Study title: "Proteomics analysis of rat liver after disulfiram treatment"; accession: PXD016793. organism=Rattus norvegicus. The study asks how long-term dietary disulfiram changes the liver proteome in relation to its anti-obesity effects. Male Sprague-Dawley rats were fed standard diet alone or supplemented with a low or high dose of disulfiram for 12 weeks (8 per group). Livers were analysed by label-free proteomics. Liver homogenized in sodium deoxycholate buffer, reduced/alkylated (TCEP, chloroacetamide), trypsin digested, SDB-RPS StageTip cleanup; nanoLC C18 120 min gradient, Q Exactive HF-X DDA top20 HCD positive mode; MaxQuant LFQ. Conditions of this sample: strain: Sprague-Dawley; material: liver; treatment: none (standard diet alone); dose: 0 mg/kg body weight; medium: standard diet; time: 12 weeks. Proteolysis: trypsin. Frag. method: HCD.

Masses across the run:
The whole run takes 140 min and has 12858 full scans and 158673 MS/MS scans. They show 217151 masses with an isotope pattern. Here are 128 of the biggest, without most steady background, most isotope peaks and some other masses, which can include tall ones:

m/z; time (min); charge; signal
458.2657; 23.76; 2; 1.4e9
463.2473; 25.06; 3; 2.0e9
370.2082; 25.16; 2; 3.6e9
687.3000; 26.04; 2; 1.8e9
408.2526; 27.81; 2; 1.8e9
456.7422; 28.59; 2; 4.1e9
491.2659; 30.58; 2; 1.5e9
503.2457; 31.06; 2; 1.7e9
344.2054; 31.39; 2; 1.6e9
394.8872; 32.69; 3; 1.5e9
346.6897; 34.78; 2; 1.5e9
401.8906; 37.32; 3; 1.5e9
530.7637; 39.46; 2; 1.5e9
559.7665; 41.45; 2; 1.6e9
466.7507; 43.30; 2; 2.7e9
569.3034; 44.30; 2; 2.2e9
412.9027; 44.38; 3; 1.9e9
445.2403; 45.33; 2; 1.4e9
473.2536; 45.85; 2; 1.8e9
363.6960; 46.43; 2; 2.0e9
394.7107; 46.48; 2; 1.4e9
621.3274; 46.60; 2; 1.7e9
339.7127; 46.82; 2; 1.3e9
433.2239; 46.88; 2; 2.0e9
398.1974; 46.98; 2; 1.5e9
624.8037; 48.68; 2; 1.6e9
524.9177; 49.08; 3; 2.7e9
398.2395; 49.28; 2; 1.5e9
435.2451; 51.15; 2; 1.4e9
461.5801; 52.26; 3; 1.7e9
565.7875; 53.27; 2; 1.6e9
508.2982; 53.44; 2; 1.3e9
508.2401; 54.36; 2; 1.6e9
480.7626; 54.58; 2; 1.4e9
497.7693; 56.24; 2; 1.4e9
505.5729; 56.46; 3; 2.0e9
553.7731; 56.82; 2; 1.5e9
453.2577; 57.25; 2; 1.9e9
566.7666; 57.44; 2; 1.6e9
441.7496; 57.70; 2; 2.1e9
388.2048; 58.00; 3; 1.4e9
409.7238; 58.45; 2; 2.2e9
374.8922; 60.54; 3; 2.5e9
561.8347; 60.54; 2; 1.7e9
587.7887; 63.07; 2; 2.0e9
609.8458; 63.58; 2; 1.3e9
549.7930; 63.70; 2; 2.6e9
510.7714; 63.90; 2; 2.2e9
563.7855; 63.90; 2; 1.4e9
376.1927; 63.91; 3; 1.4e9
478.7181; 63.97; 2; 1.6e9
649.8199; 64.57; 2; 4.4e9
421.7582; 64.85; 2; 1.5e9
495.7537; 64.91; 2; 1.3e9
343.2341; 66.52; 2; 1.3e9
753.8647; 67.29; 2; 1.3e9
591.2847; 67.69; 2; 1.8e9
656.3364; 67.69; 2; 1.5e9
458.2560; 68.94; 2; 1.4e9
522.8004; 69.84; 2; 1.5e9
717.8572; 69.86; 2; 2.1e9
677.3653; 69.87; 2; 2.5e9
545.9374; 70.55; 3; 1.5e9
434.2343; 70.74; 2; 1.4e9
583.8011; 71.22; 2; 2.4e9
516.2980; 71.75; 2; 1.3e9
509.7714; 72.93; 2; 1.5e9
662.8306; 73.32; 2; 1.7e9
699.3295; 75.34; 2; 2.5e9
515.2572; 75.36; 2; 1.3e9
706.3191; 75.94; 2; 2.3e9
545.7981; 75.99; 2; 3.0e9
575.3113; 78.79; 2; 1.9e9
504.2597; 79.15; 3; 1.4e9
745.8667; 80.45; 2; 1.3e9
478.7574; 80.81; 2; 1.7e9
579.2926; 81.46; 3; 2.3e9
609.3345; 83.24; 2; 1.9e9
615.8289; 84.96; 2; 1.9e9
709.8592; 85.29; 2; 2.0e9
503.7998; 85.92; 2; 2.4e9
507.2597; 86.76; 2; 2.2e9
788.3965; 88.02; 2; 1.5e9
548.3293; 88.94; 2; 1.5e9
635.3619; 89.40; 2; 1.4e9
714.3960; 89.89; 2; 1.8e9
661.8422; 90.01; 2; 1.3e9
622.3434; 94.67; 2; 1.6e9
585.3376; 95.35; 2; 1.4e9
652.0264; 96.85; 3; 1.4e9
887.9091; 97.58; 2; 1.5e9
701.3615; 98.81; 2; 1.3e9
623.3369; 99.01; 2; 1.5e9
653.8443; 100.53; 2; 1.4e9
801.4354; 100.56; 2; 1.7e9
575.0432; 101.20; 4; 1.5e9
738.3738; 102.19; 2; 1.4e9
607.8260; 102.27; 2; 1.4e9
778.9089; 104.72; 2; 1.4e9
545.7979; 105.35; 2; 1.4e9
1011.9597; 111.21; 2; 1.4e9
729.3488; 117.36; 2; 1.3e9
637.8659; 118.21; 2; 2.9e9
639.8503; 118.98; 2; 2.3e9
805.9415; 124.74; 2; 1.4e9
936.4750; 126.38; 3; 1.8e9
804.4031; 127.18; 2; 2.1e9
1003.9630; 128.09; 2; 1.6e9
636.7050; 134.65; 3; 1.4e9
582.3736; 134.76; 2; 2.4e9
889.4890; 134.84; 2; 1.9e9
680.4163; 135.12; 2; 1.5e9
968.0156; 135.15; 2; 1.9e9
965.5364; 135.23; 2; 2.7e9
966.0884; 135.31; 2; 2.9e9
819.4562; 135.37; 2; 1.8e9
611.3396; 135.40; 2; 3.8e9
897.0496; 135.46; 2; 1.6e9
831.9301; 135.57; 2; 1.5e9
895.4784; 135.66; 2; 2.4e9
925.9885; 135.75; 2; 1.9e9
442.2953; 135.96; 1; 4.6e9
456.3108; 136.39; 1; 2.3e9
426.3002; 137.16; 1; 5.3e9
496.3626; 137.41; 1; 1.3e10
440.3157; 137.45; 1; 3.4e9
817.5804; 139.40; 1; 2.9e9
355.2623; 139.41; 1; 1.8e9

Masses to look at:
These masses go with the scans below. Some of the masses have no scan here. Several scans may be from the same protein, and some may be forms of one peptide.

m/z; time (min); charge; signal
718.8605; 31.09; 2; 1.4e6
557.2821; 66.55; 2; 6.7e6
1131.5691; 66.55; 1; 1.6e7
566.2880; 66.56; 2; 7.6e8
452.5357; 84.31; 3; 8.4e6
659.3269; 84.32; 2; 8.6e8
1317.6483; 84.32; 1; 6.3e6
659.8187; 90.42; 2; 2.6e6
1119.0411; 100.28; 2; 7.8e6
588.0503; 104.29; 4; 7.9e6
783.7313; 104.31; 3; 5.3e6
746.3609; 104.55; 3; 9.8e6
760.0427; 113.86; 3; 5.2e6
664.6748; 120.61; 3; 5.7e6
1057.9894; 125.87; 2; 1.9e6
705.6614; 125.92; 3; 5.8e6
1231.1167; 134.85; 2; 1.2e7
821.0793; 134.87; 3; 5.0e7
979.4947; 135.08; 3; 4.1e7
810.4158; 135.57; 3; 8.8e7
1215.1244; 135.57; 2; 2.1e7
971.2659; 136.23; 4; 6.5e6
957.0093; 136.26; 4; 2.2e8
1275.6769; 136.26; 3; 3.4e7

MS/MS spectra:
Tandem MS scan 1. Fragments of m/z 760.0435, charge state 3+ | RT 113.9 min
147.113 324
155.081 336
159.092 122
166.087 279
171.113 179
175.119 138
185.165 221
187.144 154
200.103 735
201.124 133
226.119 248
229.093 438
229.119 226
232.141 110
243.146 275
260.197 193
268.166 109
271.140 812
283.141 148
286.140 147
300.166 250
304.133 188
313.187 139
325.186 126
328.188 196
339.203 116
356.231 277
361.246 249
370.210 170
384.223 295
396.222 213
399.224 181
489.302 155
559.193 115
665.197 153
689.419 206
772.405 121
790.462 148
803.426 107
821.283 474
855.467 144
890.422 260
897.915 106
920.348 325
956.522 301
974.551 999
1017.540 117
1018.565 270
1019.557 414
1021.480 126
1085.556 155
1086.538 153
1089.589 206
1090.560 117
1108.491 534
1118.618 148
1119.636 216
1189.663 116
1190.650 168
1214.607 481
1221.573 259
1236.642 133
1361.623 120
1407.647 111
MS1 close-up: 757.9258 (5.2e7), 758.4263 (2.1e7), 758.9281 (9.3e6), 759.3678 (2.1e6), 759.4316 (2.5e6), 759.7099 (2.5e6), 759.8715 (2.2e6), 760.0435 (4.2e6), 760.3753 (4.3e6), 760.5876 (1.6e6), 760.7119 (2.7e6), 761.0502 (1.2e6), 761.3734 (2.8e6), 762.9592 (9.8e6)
Best match: GGNVLITDTWISMGQEDEK[Carbamidomethyl]K
Certainty: 25%
Other contenders: none found
Protein: Ornithine transcarbamylase, mitochondrial (Otc, P00481), if the peptide is right
Interpreted peaks: 147.113 y1, 159.092 immonium W, 229.093 b3, 890.422 y7, 1108.491 y9, 1221.573 y10, 1407.647 y11

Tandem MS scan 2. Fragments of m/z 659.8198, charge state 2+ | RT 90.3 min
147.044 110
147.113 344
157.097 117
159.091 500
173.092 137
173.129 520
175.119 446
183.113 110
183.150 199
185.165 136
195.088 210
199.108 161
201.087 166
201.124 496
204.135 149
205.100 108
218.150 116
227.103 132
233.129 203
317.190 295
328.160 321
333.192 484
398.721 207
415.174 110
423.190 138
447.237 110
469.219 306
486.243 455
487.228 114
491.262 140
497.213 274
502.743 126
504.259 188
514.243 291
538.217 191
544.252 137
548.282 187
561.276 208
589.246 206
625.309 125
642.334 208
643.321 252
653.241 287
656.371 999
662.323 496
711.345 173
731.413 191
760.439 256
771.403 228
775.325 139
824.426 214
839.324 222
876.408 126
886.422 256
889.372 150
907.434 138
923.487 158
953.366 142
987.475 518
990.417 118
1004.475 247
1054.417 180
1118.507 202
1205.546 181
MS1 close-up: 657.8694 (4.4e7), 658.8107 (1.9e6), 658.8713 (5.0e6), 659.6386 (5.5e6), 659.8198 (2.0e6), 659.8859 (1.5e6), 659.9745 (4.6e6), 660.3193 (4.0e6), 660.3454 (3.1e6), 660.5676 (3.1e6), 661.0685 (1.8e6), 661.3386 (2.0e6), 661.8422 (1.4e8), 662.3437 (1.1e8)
Best match: LSMTN[Deamidated]DPLEAAR
Certainty: 99%
Other contenders: none found
Protein: Ornithine transcarbamylase, mitochondrial (Otc, P00481)
Interpreted peaks: 173.129 a2, 175.119 y1, 183.113 b2-H2O, 201.124 b2, 317.190 y3, 656.371 y6, 771.403 y7, 886.422 y8, 987.475 y9, 1118.507 y10, 1205.546 y11

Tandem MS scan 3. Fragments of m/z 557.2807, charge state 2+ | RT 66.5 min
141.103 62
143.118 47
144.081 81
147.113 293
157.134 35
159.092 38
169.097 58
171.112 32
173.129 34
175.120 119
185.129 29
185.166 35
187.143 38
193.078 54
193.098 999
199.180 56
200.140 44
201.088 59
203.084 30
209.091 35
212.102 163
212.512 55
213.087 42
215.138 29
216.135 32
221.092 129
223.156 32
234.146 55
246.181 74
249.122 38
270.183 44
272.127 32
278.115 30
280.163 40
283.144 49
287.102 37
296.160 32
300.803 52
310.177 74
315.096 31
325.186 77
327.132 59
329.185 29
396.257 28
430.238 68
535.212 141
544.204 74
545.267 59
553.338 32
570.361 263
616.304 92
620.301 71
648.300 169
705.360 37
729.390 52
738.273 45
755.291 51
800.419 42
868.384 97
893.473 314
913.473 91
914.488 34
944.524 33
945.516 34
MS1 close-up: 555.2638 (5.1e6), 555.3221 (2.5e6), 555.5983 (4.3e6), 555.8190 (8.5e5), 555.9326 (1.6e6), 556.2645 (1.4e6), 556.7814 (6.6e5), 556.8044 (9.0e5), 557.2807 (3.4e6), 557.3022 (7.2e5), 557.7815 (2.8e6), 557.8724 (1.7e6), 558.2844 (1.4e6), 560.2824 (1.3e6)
Best match: GYEPD[Dehydrated]PNIVK
Certainty: 70%
Other contenders: GYE[Dehydrated]PDPNIVK (15%)
Too few site-determining ions to place the modification firmly.
Protein: Ornithine transcarbamylase, mitochondrial (Otc, P00481)
Interpreted peaks for the leading candidate: 147.113 y1, 193.098 a2, 203.084 b2-H2O, 212.102 internal PN, 221.092 b2, 246.181 y2, 325.186 y6-H2O++, 544.204 b5, 553.338 y5-NH3, 570.361 y5, 738.273 b7-NH3, 868.384 b8, 893.473 y8

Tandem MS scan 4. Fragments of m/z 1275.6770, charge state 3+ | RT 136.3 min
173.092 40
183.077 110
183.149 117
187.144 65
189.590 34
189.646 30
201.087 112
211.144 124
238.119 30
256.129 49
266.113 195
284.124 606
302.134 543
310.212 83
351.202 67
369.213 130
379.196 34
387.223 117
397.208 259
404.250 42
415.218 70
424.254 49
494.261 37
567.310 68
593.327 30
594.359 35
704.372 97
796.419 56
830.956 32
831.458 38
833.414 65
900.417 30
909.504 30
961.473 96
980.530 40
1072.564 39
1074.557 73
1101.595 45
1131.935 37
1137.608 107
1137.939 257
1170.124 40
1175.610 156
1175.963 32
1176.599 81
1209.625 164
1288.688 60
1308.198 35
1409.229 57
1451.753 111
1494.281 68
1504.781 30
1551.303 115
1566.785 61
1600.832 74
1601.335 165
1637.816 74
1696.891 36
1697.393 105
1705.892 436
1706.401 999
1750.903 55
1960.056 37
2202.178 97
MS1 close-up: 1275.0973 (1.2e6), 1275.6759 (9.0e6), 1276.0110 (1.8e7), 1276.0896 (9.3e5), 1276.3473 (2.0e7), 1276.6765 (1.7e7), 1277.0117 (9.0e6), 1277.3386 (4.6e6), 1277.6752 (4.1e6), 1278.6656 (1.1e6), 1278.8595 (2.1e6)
Best match: EATIPIVNGLSDLYHPIQILADYLTLQEHYGSLK
Certainty: 99%
Other contenders: none found
Protein: Ornithine transcarbamylase, mitochondrial (Otc, P00481)
Interpreted peaks: 173.092 a2, 183.077 b2-H2O, 183.149 internal IP-CO, 201.087 b2, 211.144 internal IP, 284.124 b3-H2O, 302.134 b3, 310.212 internal PIV, 387.223 y4-NH3, 397.208 b4-H2O, 404.250 y4, 415.218 b4, 424.254 internal PIVN, 494.261 b5-H2O, 567.310 y5, 594.359 internal PIVNGL, 704.372 y6, 833.414 y7, 961.473 y8, 1074.557 y9, 1101.595 y19++, 1170.124 y20++, 1175.610 y10, 1288.688 y11, 1308.198 y22++, 1409.229 y24++, 1451.753 y12, 1494.281 y26++, 1551.303 y27++, 1566.785 y13, 1600.832 y28++, 1601.335 y28++ isotope, 1637.816 y14, 1696.891 y30-H2O++, 1697.393 y30-NH3++, 1705.892 y30++, 1706.401 y30++ isotope, 1750.903 y15, 2202.178 y19

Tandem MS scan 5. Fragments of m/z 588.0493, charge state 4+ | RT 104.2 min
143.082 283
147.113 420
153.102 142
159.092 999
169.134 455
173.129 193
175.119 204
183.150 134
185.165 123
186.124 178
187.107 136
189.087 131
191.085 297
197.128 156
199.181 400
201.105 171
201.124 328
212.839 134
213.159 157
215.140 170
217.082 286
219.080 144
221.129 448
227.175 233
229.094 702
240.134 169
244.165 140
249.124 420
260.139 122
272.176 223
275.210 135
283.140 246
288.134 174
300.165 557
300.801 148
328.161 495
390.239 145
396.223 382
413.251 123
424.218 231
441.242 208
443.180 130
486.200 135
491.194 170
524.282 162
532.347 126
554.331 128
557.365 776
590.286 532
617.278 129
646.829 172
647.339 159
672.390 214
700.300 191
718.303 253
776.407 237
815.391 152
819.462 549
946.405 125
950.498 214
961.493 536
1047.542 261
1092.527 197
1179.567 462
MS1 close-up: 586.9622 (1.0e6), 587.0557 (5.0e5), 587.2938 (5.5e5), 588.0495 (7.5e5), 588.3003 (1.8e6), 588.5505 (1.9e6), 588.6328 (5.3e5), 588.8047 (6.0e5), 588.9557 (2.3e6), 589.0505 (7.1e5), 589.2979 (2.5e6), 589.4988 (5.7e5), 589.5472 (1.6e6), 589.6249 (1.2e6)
Best match: GGNVLITDTWISMGQEDEKKK
Certainty: 99%
Other contenders: none found
Protein: Ornithine transcarbamylase, mitochondrial (Otc, P00481)
Interpreted peaks: 147.113 y1, 159.092 immonium W, 229.094 b3, 275.210 y2, 300.165 a4, 328.161 b4, 413.251 a5, 424.218 b5-NH3, 441.242 b5, 532.347 y4, 554.331 b6, 590.286 y10++, 646.829 y11++, 776.407 y6, 961.493 y8, 1092.527 y9, 1179.567 y10

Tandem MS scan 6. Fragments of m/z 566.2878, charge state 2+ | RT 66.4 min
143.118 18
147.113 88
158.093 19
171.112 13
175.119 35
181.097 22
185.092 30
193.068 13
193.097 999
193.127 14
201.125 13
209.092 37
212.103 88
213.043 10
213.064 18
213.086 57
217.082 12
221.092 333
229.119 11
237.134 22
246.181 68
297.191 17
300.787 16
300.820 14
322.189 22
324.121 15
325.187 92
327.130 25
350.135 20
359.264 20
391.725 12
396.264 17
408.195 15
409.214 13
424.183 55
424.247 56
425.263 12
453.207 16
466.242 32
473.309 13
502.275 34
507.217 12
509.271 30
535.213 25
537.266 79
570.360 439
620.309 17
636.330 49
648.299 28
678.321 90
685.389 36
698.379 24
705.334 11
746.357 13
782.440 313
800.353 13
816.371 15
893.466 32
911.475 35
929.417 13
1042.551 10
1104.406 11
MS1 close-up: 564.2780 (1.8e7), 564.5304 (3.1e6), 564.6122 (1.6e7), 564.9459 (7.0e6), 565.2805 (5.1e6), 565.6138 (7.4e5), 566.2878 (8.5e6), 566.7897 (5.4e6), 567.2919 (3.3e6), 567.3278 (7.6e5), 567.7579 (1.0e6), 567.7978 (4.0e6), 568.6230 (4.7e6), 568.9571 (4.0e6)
Best match: GYEPDPNIVK
Certainty: 99%
Other contenders: none found
Protein: Ornithine transcarbamylase, mitochondrial (Otc, P00481)
Interpreted peaks: 147.113 y1, 185.092 internal PD-CO, 193.097 a2, 212.103 internal PN, 213.086 internal PD, 221.092 b2, 246.181 y2, 325.187 internal PNI, 327.130 internal DPN, 350.135 b3, 359.264 y3, 391.725 y7++, 424.183 internal PDPN, 473.309 y4, 537.266 internal PDPNI, 570.360 y5, 685.389 y6, 782.440 y7, 893.466 y8-H2O, 911.475 y8

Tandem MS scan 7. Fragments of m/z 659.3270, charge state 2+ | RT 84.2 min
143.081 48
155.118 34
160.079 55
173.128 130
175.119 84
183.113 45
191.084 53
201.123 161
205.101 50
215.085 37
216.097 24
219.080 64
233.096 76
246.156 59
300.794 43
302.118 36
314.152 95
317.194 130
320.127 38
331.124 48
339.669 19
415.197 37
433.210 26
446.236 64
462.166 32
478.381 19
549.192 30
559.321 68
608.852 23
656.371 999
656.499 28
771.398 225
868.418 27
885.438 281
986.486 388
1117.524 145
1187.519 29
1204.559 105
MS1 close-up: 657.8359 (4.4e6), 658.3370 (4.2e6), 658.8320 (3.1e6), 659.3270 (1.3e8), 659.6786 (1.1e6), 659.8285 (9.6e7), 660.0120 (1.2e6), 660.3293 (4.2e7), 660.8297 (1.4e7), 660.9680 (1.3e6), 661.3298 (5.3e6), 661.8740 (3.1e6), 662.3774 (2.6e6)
Compared with scan 2, the neutral mass is about 0.99 Da lighter. Shared peaks include scan 2's b2, y1, y3, y6 and y7. Shifted by that mass: that scan's y8 to 885.438, y9 to 986.486, y10 to 1117.524, y11 to 1204.559.
Best match: LSMTNDPLEAAR
Certainty: 99%
Other contenders: none found
Protein: Ornithine transcarbamylase, mitochondrial (Otc, P00481)
Interpreted peaks: 143.081 internal AA, 173.128 a2, 175.119 y1, 183.113 b2-H2O, 191.084 internal SM-CO, 201.123 b2, 205.101 internal MT-CO, 215.085 internal MT-H2O, 216.097 internal TN, 219.080 internal SM, 233.096 internal MT, 246.156 y2, 302.118 internal SMT-H2O, 314.152 b3-H2O, 317.194 y3, 320.127 internal SMT, 331.124 internal TND, 415.197 b4-H2O, 433.210 b4, 446.236 y4, 462.166 internal MTND, 559.321 y5, 656.371 y6, 771.398 y7, 868.418 y8-NH3, 885.438 y8, 986.486 y9, 1117.524 y10, 1187.519 y11-NH3, 1204.559 y11

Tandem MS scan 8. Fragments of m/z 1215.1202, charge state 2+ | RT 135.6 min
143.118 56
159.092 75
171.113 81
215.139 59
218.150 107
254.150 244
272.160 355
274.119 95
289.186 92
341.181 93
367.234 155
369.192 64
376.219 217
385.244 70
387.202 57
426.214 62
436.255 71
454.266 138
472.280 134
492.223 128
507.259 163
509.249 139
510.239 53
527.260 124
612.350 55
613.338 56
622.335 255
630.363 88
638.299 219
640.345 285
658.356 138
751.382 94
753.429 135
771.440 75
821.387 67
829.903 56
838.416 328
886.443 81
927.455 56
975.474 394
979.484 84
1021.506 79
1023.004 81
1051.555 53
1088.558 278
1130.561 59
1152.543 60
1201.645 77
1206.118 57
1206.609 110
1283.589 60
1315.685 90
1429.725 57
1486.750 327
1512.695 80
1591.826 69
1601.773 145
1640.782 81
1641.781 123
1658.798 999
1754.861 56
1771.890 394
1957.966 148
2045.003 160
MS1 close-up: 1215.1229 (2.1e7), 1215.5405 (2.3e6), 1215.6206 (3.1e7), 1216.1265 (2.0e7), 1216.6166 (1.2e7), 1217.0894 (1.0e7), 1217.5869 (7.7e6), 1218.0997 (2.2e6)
Best match: GLTLSWIGDGNNILHSIMMSAAK
Certainty: 99%
Other contenders: none found
Protein: Ornithine transcarbamylase, mitochondrial (Otc, P00481)
Interpreted peaks: 143.118 a2, 159.092 immonium W, 171.113 b2, 215.139 internal LT, 218.150 y2, 254.150 b3-H2O, 272.160 b3, 274.119 internal SW, 289.186 y3, 367.234 b4-H2O, 369.192 internal LSW-H2O, 376.219 y4, 385.244 b4, 387.202 internal LSW, 454.266 b5-H2O, 472.280 b5, 507.259 y5, 630.363 a6, 638.299 y6, 640.345 b6-H2O, 658.356 b6, 751.382 y7, 753.429 b7-H2O, 771.440 b7, 821.387 y8-NH3, 829.903 y16++, 838.416 y8, 886.443 y17++, 975.474 y9, 979.484 y18++, 1023.004 y19++, 1088.558 y10, 1201.645 y11, 1206.118 parent-H2O++, 1206.609 parent-NH3++, 1315.685 y12, 1429.725 y13, 1486.750 y14, 1591.826 b15, 1601.773 y15, 1640.782 y16-H2O, 1641.781 y16-NH3, 1658.798 y16, 1754.861 y17-NH3, 1771.890 y17, 1957.966 y18, 2045.003 y19

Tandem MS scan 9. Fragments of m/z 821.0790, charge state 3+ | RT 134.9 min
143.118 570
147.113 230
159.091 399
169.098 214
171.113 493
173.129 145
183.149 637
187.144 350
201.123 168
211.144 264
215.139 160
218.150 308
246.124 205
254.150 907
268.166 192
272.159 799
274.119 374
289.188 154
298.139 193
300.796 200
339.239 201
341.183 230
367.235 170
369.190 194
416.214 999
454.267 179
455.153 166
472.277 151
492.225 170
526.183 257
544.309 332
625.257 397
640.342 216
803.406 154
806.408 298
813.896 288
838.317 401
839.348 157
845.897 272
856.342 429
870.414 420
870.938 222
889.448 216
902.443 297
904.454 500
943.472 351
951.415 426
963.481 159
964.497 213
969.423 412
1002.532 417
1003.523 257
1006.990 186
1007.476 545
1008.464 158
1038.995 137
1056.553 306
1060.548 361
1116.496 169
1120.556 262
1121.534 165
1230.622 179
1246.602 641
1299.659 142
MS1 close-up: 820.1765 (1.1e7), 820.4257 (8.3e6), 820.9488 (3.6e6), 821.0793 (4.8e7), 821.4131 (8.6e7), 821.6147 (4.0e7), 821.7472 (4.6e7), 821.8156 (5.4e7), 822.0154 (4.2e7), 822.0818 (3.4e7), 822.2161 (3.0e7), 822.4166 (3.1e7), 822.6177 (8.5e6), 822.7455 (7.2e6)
Against scan 8, the neutral mass is about 31.99 Da heavier. The peaks in common include that scan's b2, b3, b5, y2 and y3. Shifted by that mass, divided by the ion's charge: that scan's y8 to 870.414, y9 to 1007.476, y10 to 1120.556, y16++ to 845.897, y17++ to 902.443.
Best match: GLTLSWIGDGNNILHSIM[Oxidation]M[Oxidation]SAAK
Certainty: 99%
Other contenders: none found
Protein: Ornithine transcarbamylase, mitochondrial (Otc, P00481)
Interpreted peaks: 143.118 a2, 147.113 y1, 159.091 immonium W, 171.113 b2, 201.123 y2-NH3, 218.150 y2, 254.150 b3-H2O, 272.159 b3, 289.188 y3, 367.235 b4-H2O, 454.267 b5-H2O, 472.277 b5, 640.342 b6-H2O, 806.408 y8-CH4SO, 813.896 y16-CH4SO++, 845.897 y16++, 870.414 y8, 902.443 y17++, 943.472 y9-CH4SO, 1007.476 y9, 1038.995 y19++, 1056.553 y10-CH4SO, 1120.556 y10

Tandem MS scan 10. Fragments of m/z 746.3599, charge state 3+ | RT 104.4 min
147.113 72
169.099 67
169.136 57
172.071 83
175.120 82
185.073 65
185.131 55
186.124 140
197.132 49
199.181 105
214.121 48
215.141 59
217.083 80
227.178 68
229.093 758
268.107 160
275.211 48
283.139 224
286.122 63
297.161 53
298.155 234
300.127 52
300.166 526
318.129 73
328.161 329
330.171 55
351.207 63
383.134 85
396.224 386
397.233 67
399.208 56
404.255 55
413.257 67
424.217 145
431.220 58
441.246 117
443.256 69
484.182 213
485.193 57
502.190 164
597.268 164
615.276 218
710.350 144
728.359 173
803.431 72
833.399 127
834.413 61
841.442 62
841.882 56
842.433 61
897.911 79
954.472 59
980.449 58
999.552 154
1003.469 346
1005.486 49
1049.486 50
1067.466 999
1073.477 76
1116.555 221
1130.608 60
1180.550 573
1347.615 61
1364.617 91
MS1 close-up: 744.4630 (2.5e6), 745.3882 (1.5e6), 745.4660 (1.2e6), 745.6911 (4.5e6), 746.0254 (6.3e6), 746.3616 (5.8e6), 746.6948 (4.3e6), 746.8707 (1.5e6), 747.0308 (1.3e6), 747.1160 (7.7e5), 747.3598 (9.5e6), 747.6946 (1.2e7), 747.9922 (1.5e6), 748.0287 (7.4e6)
Compared with scan 5, this peptide measures about 112.11 Da lighter. Shared peaks include scan 5's b3, b4, b5, y1 and y2. Shifted by that mass: that scan's y10 to 1067.466 (y9 here).
Best match: GGNVLITDTWISM[Oxidation]GQEDEKK
Certainty: 90%
Other contenders: none found
Protein: Ornithine transcarbamylase, mitochondrial (Otc, P00481)
Interpreted peaks: 147.113 y1, 229.093 b3, 275.211 y2, 300.166 a4, 318.129 internal TDT, 328.161 b4, 404.255 y3, 424.217 b5-NH3, 441.246 b5, 833.399 y7, 980.449 y8, 1003.469 y9-CH4SO, 1067.466 y9, 1116.555 y10-CH4SO, 1180.550 y10

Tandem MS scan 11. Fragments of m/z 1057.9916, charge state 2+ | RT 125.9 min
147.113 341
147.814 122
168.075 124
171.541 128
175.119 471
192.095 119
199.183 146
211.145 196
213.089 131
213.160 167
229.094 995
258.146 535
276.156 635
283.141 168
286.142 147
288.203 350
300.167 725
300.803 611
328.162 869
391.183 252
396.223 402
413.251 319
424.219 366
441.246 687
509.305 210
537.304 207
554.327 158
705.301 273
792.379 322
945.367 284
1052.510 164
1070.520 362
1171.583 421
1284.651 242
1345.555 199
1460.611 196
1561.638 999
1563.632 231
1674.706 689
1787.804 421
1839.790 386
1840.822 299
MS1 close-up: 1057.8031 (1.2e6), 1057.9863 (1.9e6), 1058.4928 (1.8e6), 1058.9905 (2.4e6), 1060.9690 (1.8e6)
Compared with scan 5, the neutral mass is about 234.20 Da lighter. Shared peaks include scan 5's b3, b4, b5, b6 and y1. Moved by the same mass: scan 5's y10 to 945.367 (y8 here).
Best match: GGNVLITDTWISMGQEDEK with a sodium ion in place of a proton (+21.982 Da); the site is not settled
Certainty: 90%
Other contenders: none found
Protein: Ornithine transcarbamylase, mitochondrial (Otc, P00481)
Interpreted peaks: 147.113 y1, 213.160 internal VL, 229.094 b3, 258.146 y2-H2O, 276.156 y2, 300.167 a4, 328.162 b4, 391.183 y3, 413.251 a5, 424.219 b5-NH3, 441.246 b5, 537.304 b6-NH3, 554.327 b6, 945.367 y8, 1345.555 y11, 1460.611 y12, 1561.638 y13, 1674.706 y14, 1787.804 y15, 1839.790 b17

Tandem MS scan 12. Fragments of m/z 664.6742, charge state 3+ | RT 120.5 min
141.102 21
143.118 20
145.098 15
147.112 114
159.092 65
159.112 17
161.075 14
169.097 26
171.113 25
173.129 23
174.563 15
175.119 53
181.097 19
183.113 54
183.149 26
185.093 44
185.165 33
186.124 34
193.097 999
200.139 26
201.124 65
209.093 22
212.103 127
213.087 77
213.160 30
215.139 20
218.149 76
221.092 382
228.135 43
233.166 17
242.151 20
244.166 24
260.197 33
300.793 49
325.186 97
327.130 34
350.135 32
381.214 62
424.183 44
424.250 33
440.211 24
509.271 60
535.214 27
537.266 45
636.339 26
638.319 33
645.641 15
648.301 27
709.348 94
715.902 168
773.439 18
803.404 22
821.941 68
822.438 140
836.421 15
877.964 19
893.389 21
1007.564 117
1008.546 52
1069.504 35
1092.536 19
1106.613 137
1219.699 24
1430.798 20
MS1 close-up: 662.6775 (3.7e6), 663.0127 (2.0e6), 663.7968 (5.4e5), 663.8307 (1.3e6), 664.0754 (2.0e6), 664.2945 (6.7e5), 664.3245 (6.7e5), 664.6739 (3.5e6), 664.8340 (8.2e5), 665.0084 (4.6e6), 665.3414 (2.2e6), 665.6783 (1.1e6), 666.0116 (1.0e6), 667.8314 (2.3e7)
Compared with scan 6, the neutral mass is about 860.44 Da heavier. Shared peaks include scan 6's b2, b3 and y1. Moved by the same mass, divided by the ion's charge: that scan's y2 to 1106.613 (y9 here), y3 to 1219.699 (y10 here), y5 to 1430.798 (y12 here), y7++ to 821.941 (y14++ here).
Best match: GYEPDPNIVK[Carbamidomethyl]LAEQYAK
Certainty: 90%
Other contenders: none found
Protein: Ornithine transcarbamylase, mitochondrial (Otc, P00481)
Interpreted peaks: 147.112 y1, 185.093 internal PD-CO, 185.165 internal IV-CO, 193.097 a2, 200.139 y2-H2O, 201.124 y2-NH3, 212.103 internal PN, 213.087 internal PD, 213.160 internal IV, 218.149 y2, 221.092 b2, 228.135 internal NI, 325.186 internal PNI, 327.130 internal DPN, 350.135 b3, 381.214 y3, 424.183 internal PDPN, 440.211 internal DPNI, 509.271 y4, 537.266 internal PDPNI, 638.319 y5, 709.348 y6, 715.902 y12++, 821.941 y14++, 822.438 y7, 877.964 y15-NH3++, 1007.564 y8, 1106.613 y9, 1219.699 y10, 1430.798 y12

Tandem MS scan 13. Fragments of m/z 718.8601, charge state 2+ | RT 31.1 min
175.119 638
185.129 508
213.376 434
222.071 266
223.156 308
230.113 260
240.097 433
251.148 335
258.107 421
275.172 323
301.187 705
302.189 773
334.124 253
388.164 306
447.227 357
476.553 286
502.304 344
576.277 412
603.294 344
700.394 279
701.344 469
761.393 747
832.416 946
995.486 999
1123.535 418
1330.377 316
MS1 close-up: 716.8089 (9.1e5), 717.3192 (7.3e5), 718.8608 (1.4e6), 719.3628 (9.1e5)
Best match: LAEQYAK[Carbamidomethyl]ENGTR
Certainty: 75%
Other contenders: none found
Protein: Ornithine transcarbamylase, mitochondrial (Otc, P00481), if the peptide is right
Interpreted peaks: 175.119 y1, 185.129 b2, 230.113 internal EQ-CO, 240.097 internal EQ-H2O, 258.107 internal EQ, 447.227 y4, 576.277 y5, 761.393 y6, 832.416 y7, 995.486 y8, 1123.535 y9

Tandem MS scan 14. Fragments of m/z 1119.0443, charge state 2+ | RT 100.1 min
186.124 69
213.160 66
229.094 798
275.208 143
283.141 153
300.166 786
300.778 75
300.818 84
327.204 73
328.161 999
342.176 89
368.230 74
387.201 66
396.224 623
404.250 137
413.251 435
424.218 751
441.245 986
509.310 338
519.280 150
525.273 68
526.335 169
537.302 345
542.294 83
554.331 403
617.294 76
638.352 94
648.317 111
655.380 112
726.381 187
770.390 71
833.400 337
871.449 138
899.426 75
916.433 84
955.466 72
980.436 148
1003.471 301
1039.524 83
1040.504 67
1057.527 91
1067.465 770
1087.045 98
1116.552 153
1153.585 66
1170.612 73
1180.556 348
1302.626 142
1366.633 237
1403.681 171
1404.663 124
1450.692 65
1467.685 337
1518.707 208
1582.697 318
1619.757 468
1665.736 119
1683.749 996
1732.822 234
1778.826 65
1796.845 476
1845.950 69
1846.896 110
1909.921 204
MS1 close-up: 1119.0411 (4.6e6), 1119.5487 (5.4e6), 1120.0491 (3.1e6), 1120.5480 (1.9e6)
Same neutral mass as scan 10, in a different charge state, but 4 min earlier. Shared peaks include scan 10's b4, b5, y2, y3, y7, y8, y9 and y10.
Best match: GGNVLITDTWISM[Oxidation]GQEDEKK
Certainty: 99%
Other contenders: none found
Protein: Ornithine transcarbamylase, mitochondrial (Otc, P00481)
Interpreted peaks: 213.160 internal VL, 229.094 b3, 275.208 y2, 300.166 a4, 327.204 internal NVL, 328.161 b4, 387.201 internal WIS, 404.250 y3, 413.251 a5, 424.218 b5-NH3, 441.245 b5, 519.280 y4, 526.335 a6, 537.302 b6-NH3, 554.331 b6, 638.352 b7-NH3, 648.317 y5, 655.380 b7, 833.400 y7, 871.449 b9, 916.433 y8-CH4SO, 955.466 y16++, 980.436 y8, 1003.471 y9-CH4SO, 1039.524 b10-H2O, 1040.504 b10-NH3, 1057.527 b10, 1067.465 y9, 1087.045 parent-CH4SO++, 1116.552 y10-CH4SO, 1153.585 b11-NH3, 1170.612 b11, 1180.556 y10, 1302.626 y11-CH4SO, 1366.633 y11, 1403.681 y12-CH4SO, 1404.663 b13, 1467.685 y12, 1518.707 y13-CH4SO, 1582.697 y13, 1619.757 y14-CH4SO, 1665.736 y14-H2O, 1683.749 y14, 1778.826 y15-H2O, 1796.845 y15, 1909.921 y16

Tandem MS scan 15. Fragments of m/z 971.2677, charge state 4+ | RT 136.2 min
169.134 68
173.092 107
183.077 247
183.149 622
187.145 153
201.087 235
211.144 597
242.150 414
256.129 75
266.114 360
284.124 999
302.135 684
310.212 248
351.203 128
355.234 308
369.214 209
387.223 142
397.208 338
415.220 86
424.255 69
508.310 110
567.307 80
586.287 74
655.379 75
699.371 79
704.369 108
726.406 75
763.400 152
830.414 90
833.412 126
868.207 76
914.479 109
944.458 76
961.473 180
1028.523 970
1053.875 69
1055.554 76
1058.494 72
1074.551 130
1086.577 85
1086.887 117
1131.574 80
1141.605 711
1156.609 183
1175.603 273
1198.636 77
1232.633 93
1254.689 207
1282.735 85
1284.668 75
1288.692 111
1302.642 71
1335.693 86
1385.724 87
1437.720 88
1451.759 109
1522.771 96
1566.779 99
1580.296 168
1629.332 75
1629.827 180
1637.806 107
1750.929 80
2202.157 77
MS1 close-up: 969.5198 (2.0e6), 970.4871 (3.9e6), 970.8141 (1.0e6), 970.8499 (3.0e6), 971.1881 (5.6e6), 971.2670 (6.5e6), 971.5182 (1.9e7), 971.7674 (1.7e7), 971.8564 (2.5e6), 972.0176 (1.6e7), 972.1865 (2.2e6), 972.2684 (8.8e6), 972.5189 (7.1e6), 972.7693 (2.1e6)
Compared with scan 4, this peptide measures about 57.03 Da heavier. The peaks in common include scan 4's y9, y10, y11, y12, y13, y14, y15 and y19. Moved by the same mass, divided by the ion's charge: scan 4's y20++ to 1198.636, y24++ to 1437.720, y26++ to 1522.771, y28++ to 1629.332.
Best match: EATIPIVNGLSDLYH[Carbamidomethyl]PIQILADYLTLQEHYGSLK
Certainty: 80%
Other contenders: none found
Protein: Ornithine transcarbamylase, mitochondrial (Otc, P00481), if the peptide is right
Interpreted peaks: 173.092 a2, 183.077 b2-H2O, 183.149 internal IP-CO, 201.087 b2, 211.144 internal IP, 242.150 internal IQ, 284.124 b3-H2O, 302.135 b3, 310.212 internal PIV, 355.234 internal IQI, 387.223 y4-NH3, 397.208 b4-H2O, 415.220 b4, 424.255 internal PIVN, 567.307 y5, 704.369 y6, 833.412 y7, 944.458 y8-NH3, 961.473 y8, 1074.551 y9, 1086.577 y28+++, 1156.609 y30+++, 1175.603 y10, 1198.636 y20++, 1288.692 y11, 1385.724 y23-NH3++, 1437.720 y24++, 1451.759 y12, 1522.771 y26++, 1566.779 y13, 1629.332 y28++, 1629.827 y28++ isotope, 1637.806 y14, 1750.929 y15, 2202.157 y19

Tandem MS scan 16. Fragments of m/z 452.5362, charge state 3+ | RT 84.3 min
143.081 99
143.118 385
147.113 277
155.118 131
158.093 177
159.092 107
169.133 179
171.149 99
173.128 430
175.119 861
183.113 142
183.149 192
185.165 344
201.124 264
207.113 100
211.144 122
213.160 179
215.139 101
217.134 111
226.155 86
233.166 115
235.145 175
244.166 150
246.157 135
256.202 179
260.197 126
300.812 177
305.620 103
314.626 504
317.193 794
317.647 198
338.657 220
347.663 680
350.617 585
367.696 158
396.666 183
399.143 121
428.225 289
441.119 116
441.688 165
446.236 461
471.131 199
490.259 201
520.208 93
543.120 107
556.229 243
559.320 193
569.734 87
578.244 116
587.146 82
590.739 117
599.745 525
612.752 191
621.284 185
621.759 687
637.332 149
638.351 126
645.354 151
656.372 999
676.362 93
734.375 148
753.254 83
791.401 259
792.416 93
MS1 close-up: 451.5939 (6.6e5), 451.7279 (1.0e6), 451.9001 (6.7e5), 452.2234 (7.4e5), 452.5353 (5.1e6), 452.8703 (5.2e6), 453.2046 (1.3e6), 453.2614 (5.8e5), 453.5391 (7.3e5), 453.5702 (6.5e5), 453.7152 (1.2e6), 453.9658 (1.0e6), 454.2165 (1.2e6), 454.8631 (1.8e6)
Relative to scan 7, the neutral mass is about 37.95 Da heavier. The peaks in common include scan 7's b2, y1, y2, y3, y4, y5 and y6.
Best match: LSMTNDPLEAAR with a calcium ion in place of two protons (+37.947 Da) (unlocalised)
Certainty: 90%
Other contenders: none found
Protein: Ornithine transcarbamylase, mitochondrial (Otc, P00481)
Interpreted peaks: 143.081 internal AA, 158.093 y1-NH3, 173.128 a2, 175.119 y1, 183.113 b2-H2O, 183.149 internal PL-CO, 201.124 b2, 211.144 internal PL, 246.157 y2, 317.193 y3, 396.666 y7-NH3++, 428.225 y4-H2O, 446.236 y4, 559.320 y5, 569.734 y10-NH3++, 578.244 y10++, 612.752 y11-H2O++, 621.759 y11++, 656.372 y6

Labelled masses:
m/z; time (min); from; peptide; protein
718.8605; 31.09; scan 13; LAEQYAK[Carbamidomethyl]ENGTR (uncertain); Otc, if the peptide is right
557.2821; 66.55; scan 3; GYEPD[Dehydrated]PNIVK (site uncertain); Otc
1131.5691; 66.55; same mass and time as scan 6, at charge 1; GYEPDPNIVK; Otc
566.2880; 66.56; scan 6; GYEPDPNIVK; Otc
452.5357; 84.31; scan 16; LSMTNDPLEAAR with a calcium ion in place of two protons (+37.947 Da); the site is not settled; Otc
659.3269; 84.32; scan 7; LSMTNDPLEAAR; Otc
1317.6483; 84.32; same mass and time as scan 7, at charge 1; LSMTNDPLEAAR; Otc
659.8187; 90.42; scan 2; LSMTN[Deamidated]DPLEAAR; Otc
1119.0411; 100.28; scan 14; GGNVLITDTWISM[Oxidation]GQEDEKK; Otc
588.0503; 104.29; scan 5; GGNVLITDTWISMGQEDEKKK; Otc
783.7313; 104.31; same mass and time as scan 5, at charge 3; GGNVLITDTWISMGQEDEKKK; Otc
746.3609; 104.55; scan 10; GGNVLITDTWISM[Oxidation]GQEDEKK; Otc
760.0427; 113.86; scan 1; GGNVLITDTWISMGQEDEK[Carbamidomethyl]K (only a guess); Otc, if the peptide is right
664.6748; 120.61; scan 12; GYEPDPNIVK[Carbamidomethyl]LAEQYAK; Otc
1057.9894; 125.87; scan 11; GGNVLITDTWISMGQEDEK plus a sodium ion in place of a proton (+21.982 Da), site not determined; Otc
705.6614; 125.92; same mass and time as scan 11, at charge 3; GGNVLITDTWISMGQEDEK plus a sodium ion in place of a proton (+21.982 Da), site not determined; Otc
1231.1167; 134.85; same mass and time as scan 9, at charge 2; GLTLSWIGDGNNILHSIM[Oxidation]M[Oxidation]SAAK; Otc
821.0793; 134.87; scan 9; GLTLSWIGDGNNILHSIM[Oxidation]M[Oxidation]SAAK; Otc
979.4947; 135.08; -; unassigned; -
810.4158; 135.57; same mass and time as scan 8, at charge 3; GLTLSWIGDGNNILHSIMMSAAK; Otc
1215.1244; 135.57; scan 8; GLTLSWIGDGNNILHSIMMSAAK; Otc
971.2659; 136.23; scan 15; EATIPIVNGLSDLYH[Carbamidomethyl]PIQILADYLTLQEHYGSLK (uncertain); Otc, if the peptide is right
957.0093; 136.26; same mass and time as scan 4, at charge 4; EATIPIVNGLSDLYHPIQILADYLTLQEHYGSLK; Otc
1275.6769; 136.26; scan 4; EATIPIVNGLSDLYHPIQILADYLTLQEHYGSLK; Otc

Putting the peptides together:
- Scans 2, 3, 4, 5, 6, 7, 8, 9, 10, 11, 12, 14 and 16: 8 peptides of Ornithine transcarbamylase, mitochondrial (Otc, P00481). These scans cover residues 154-210, 222-238 and 244-276 of its 354 residues. Scans 1, 13 and 15 may belong here too.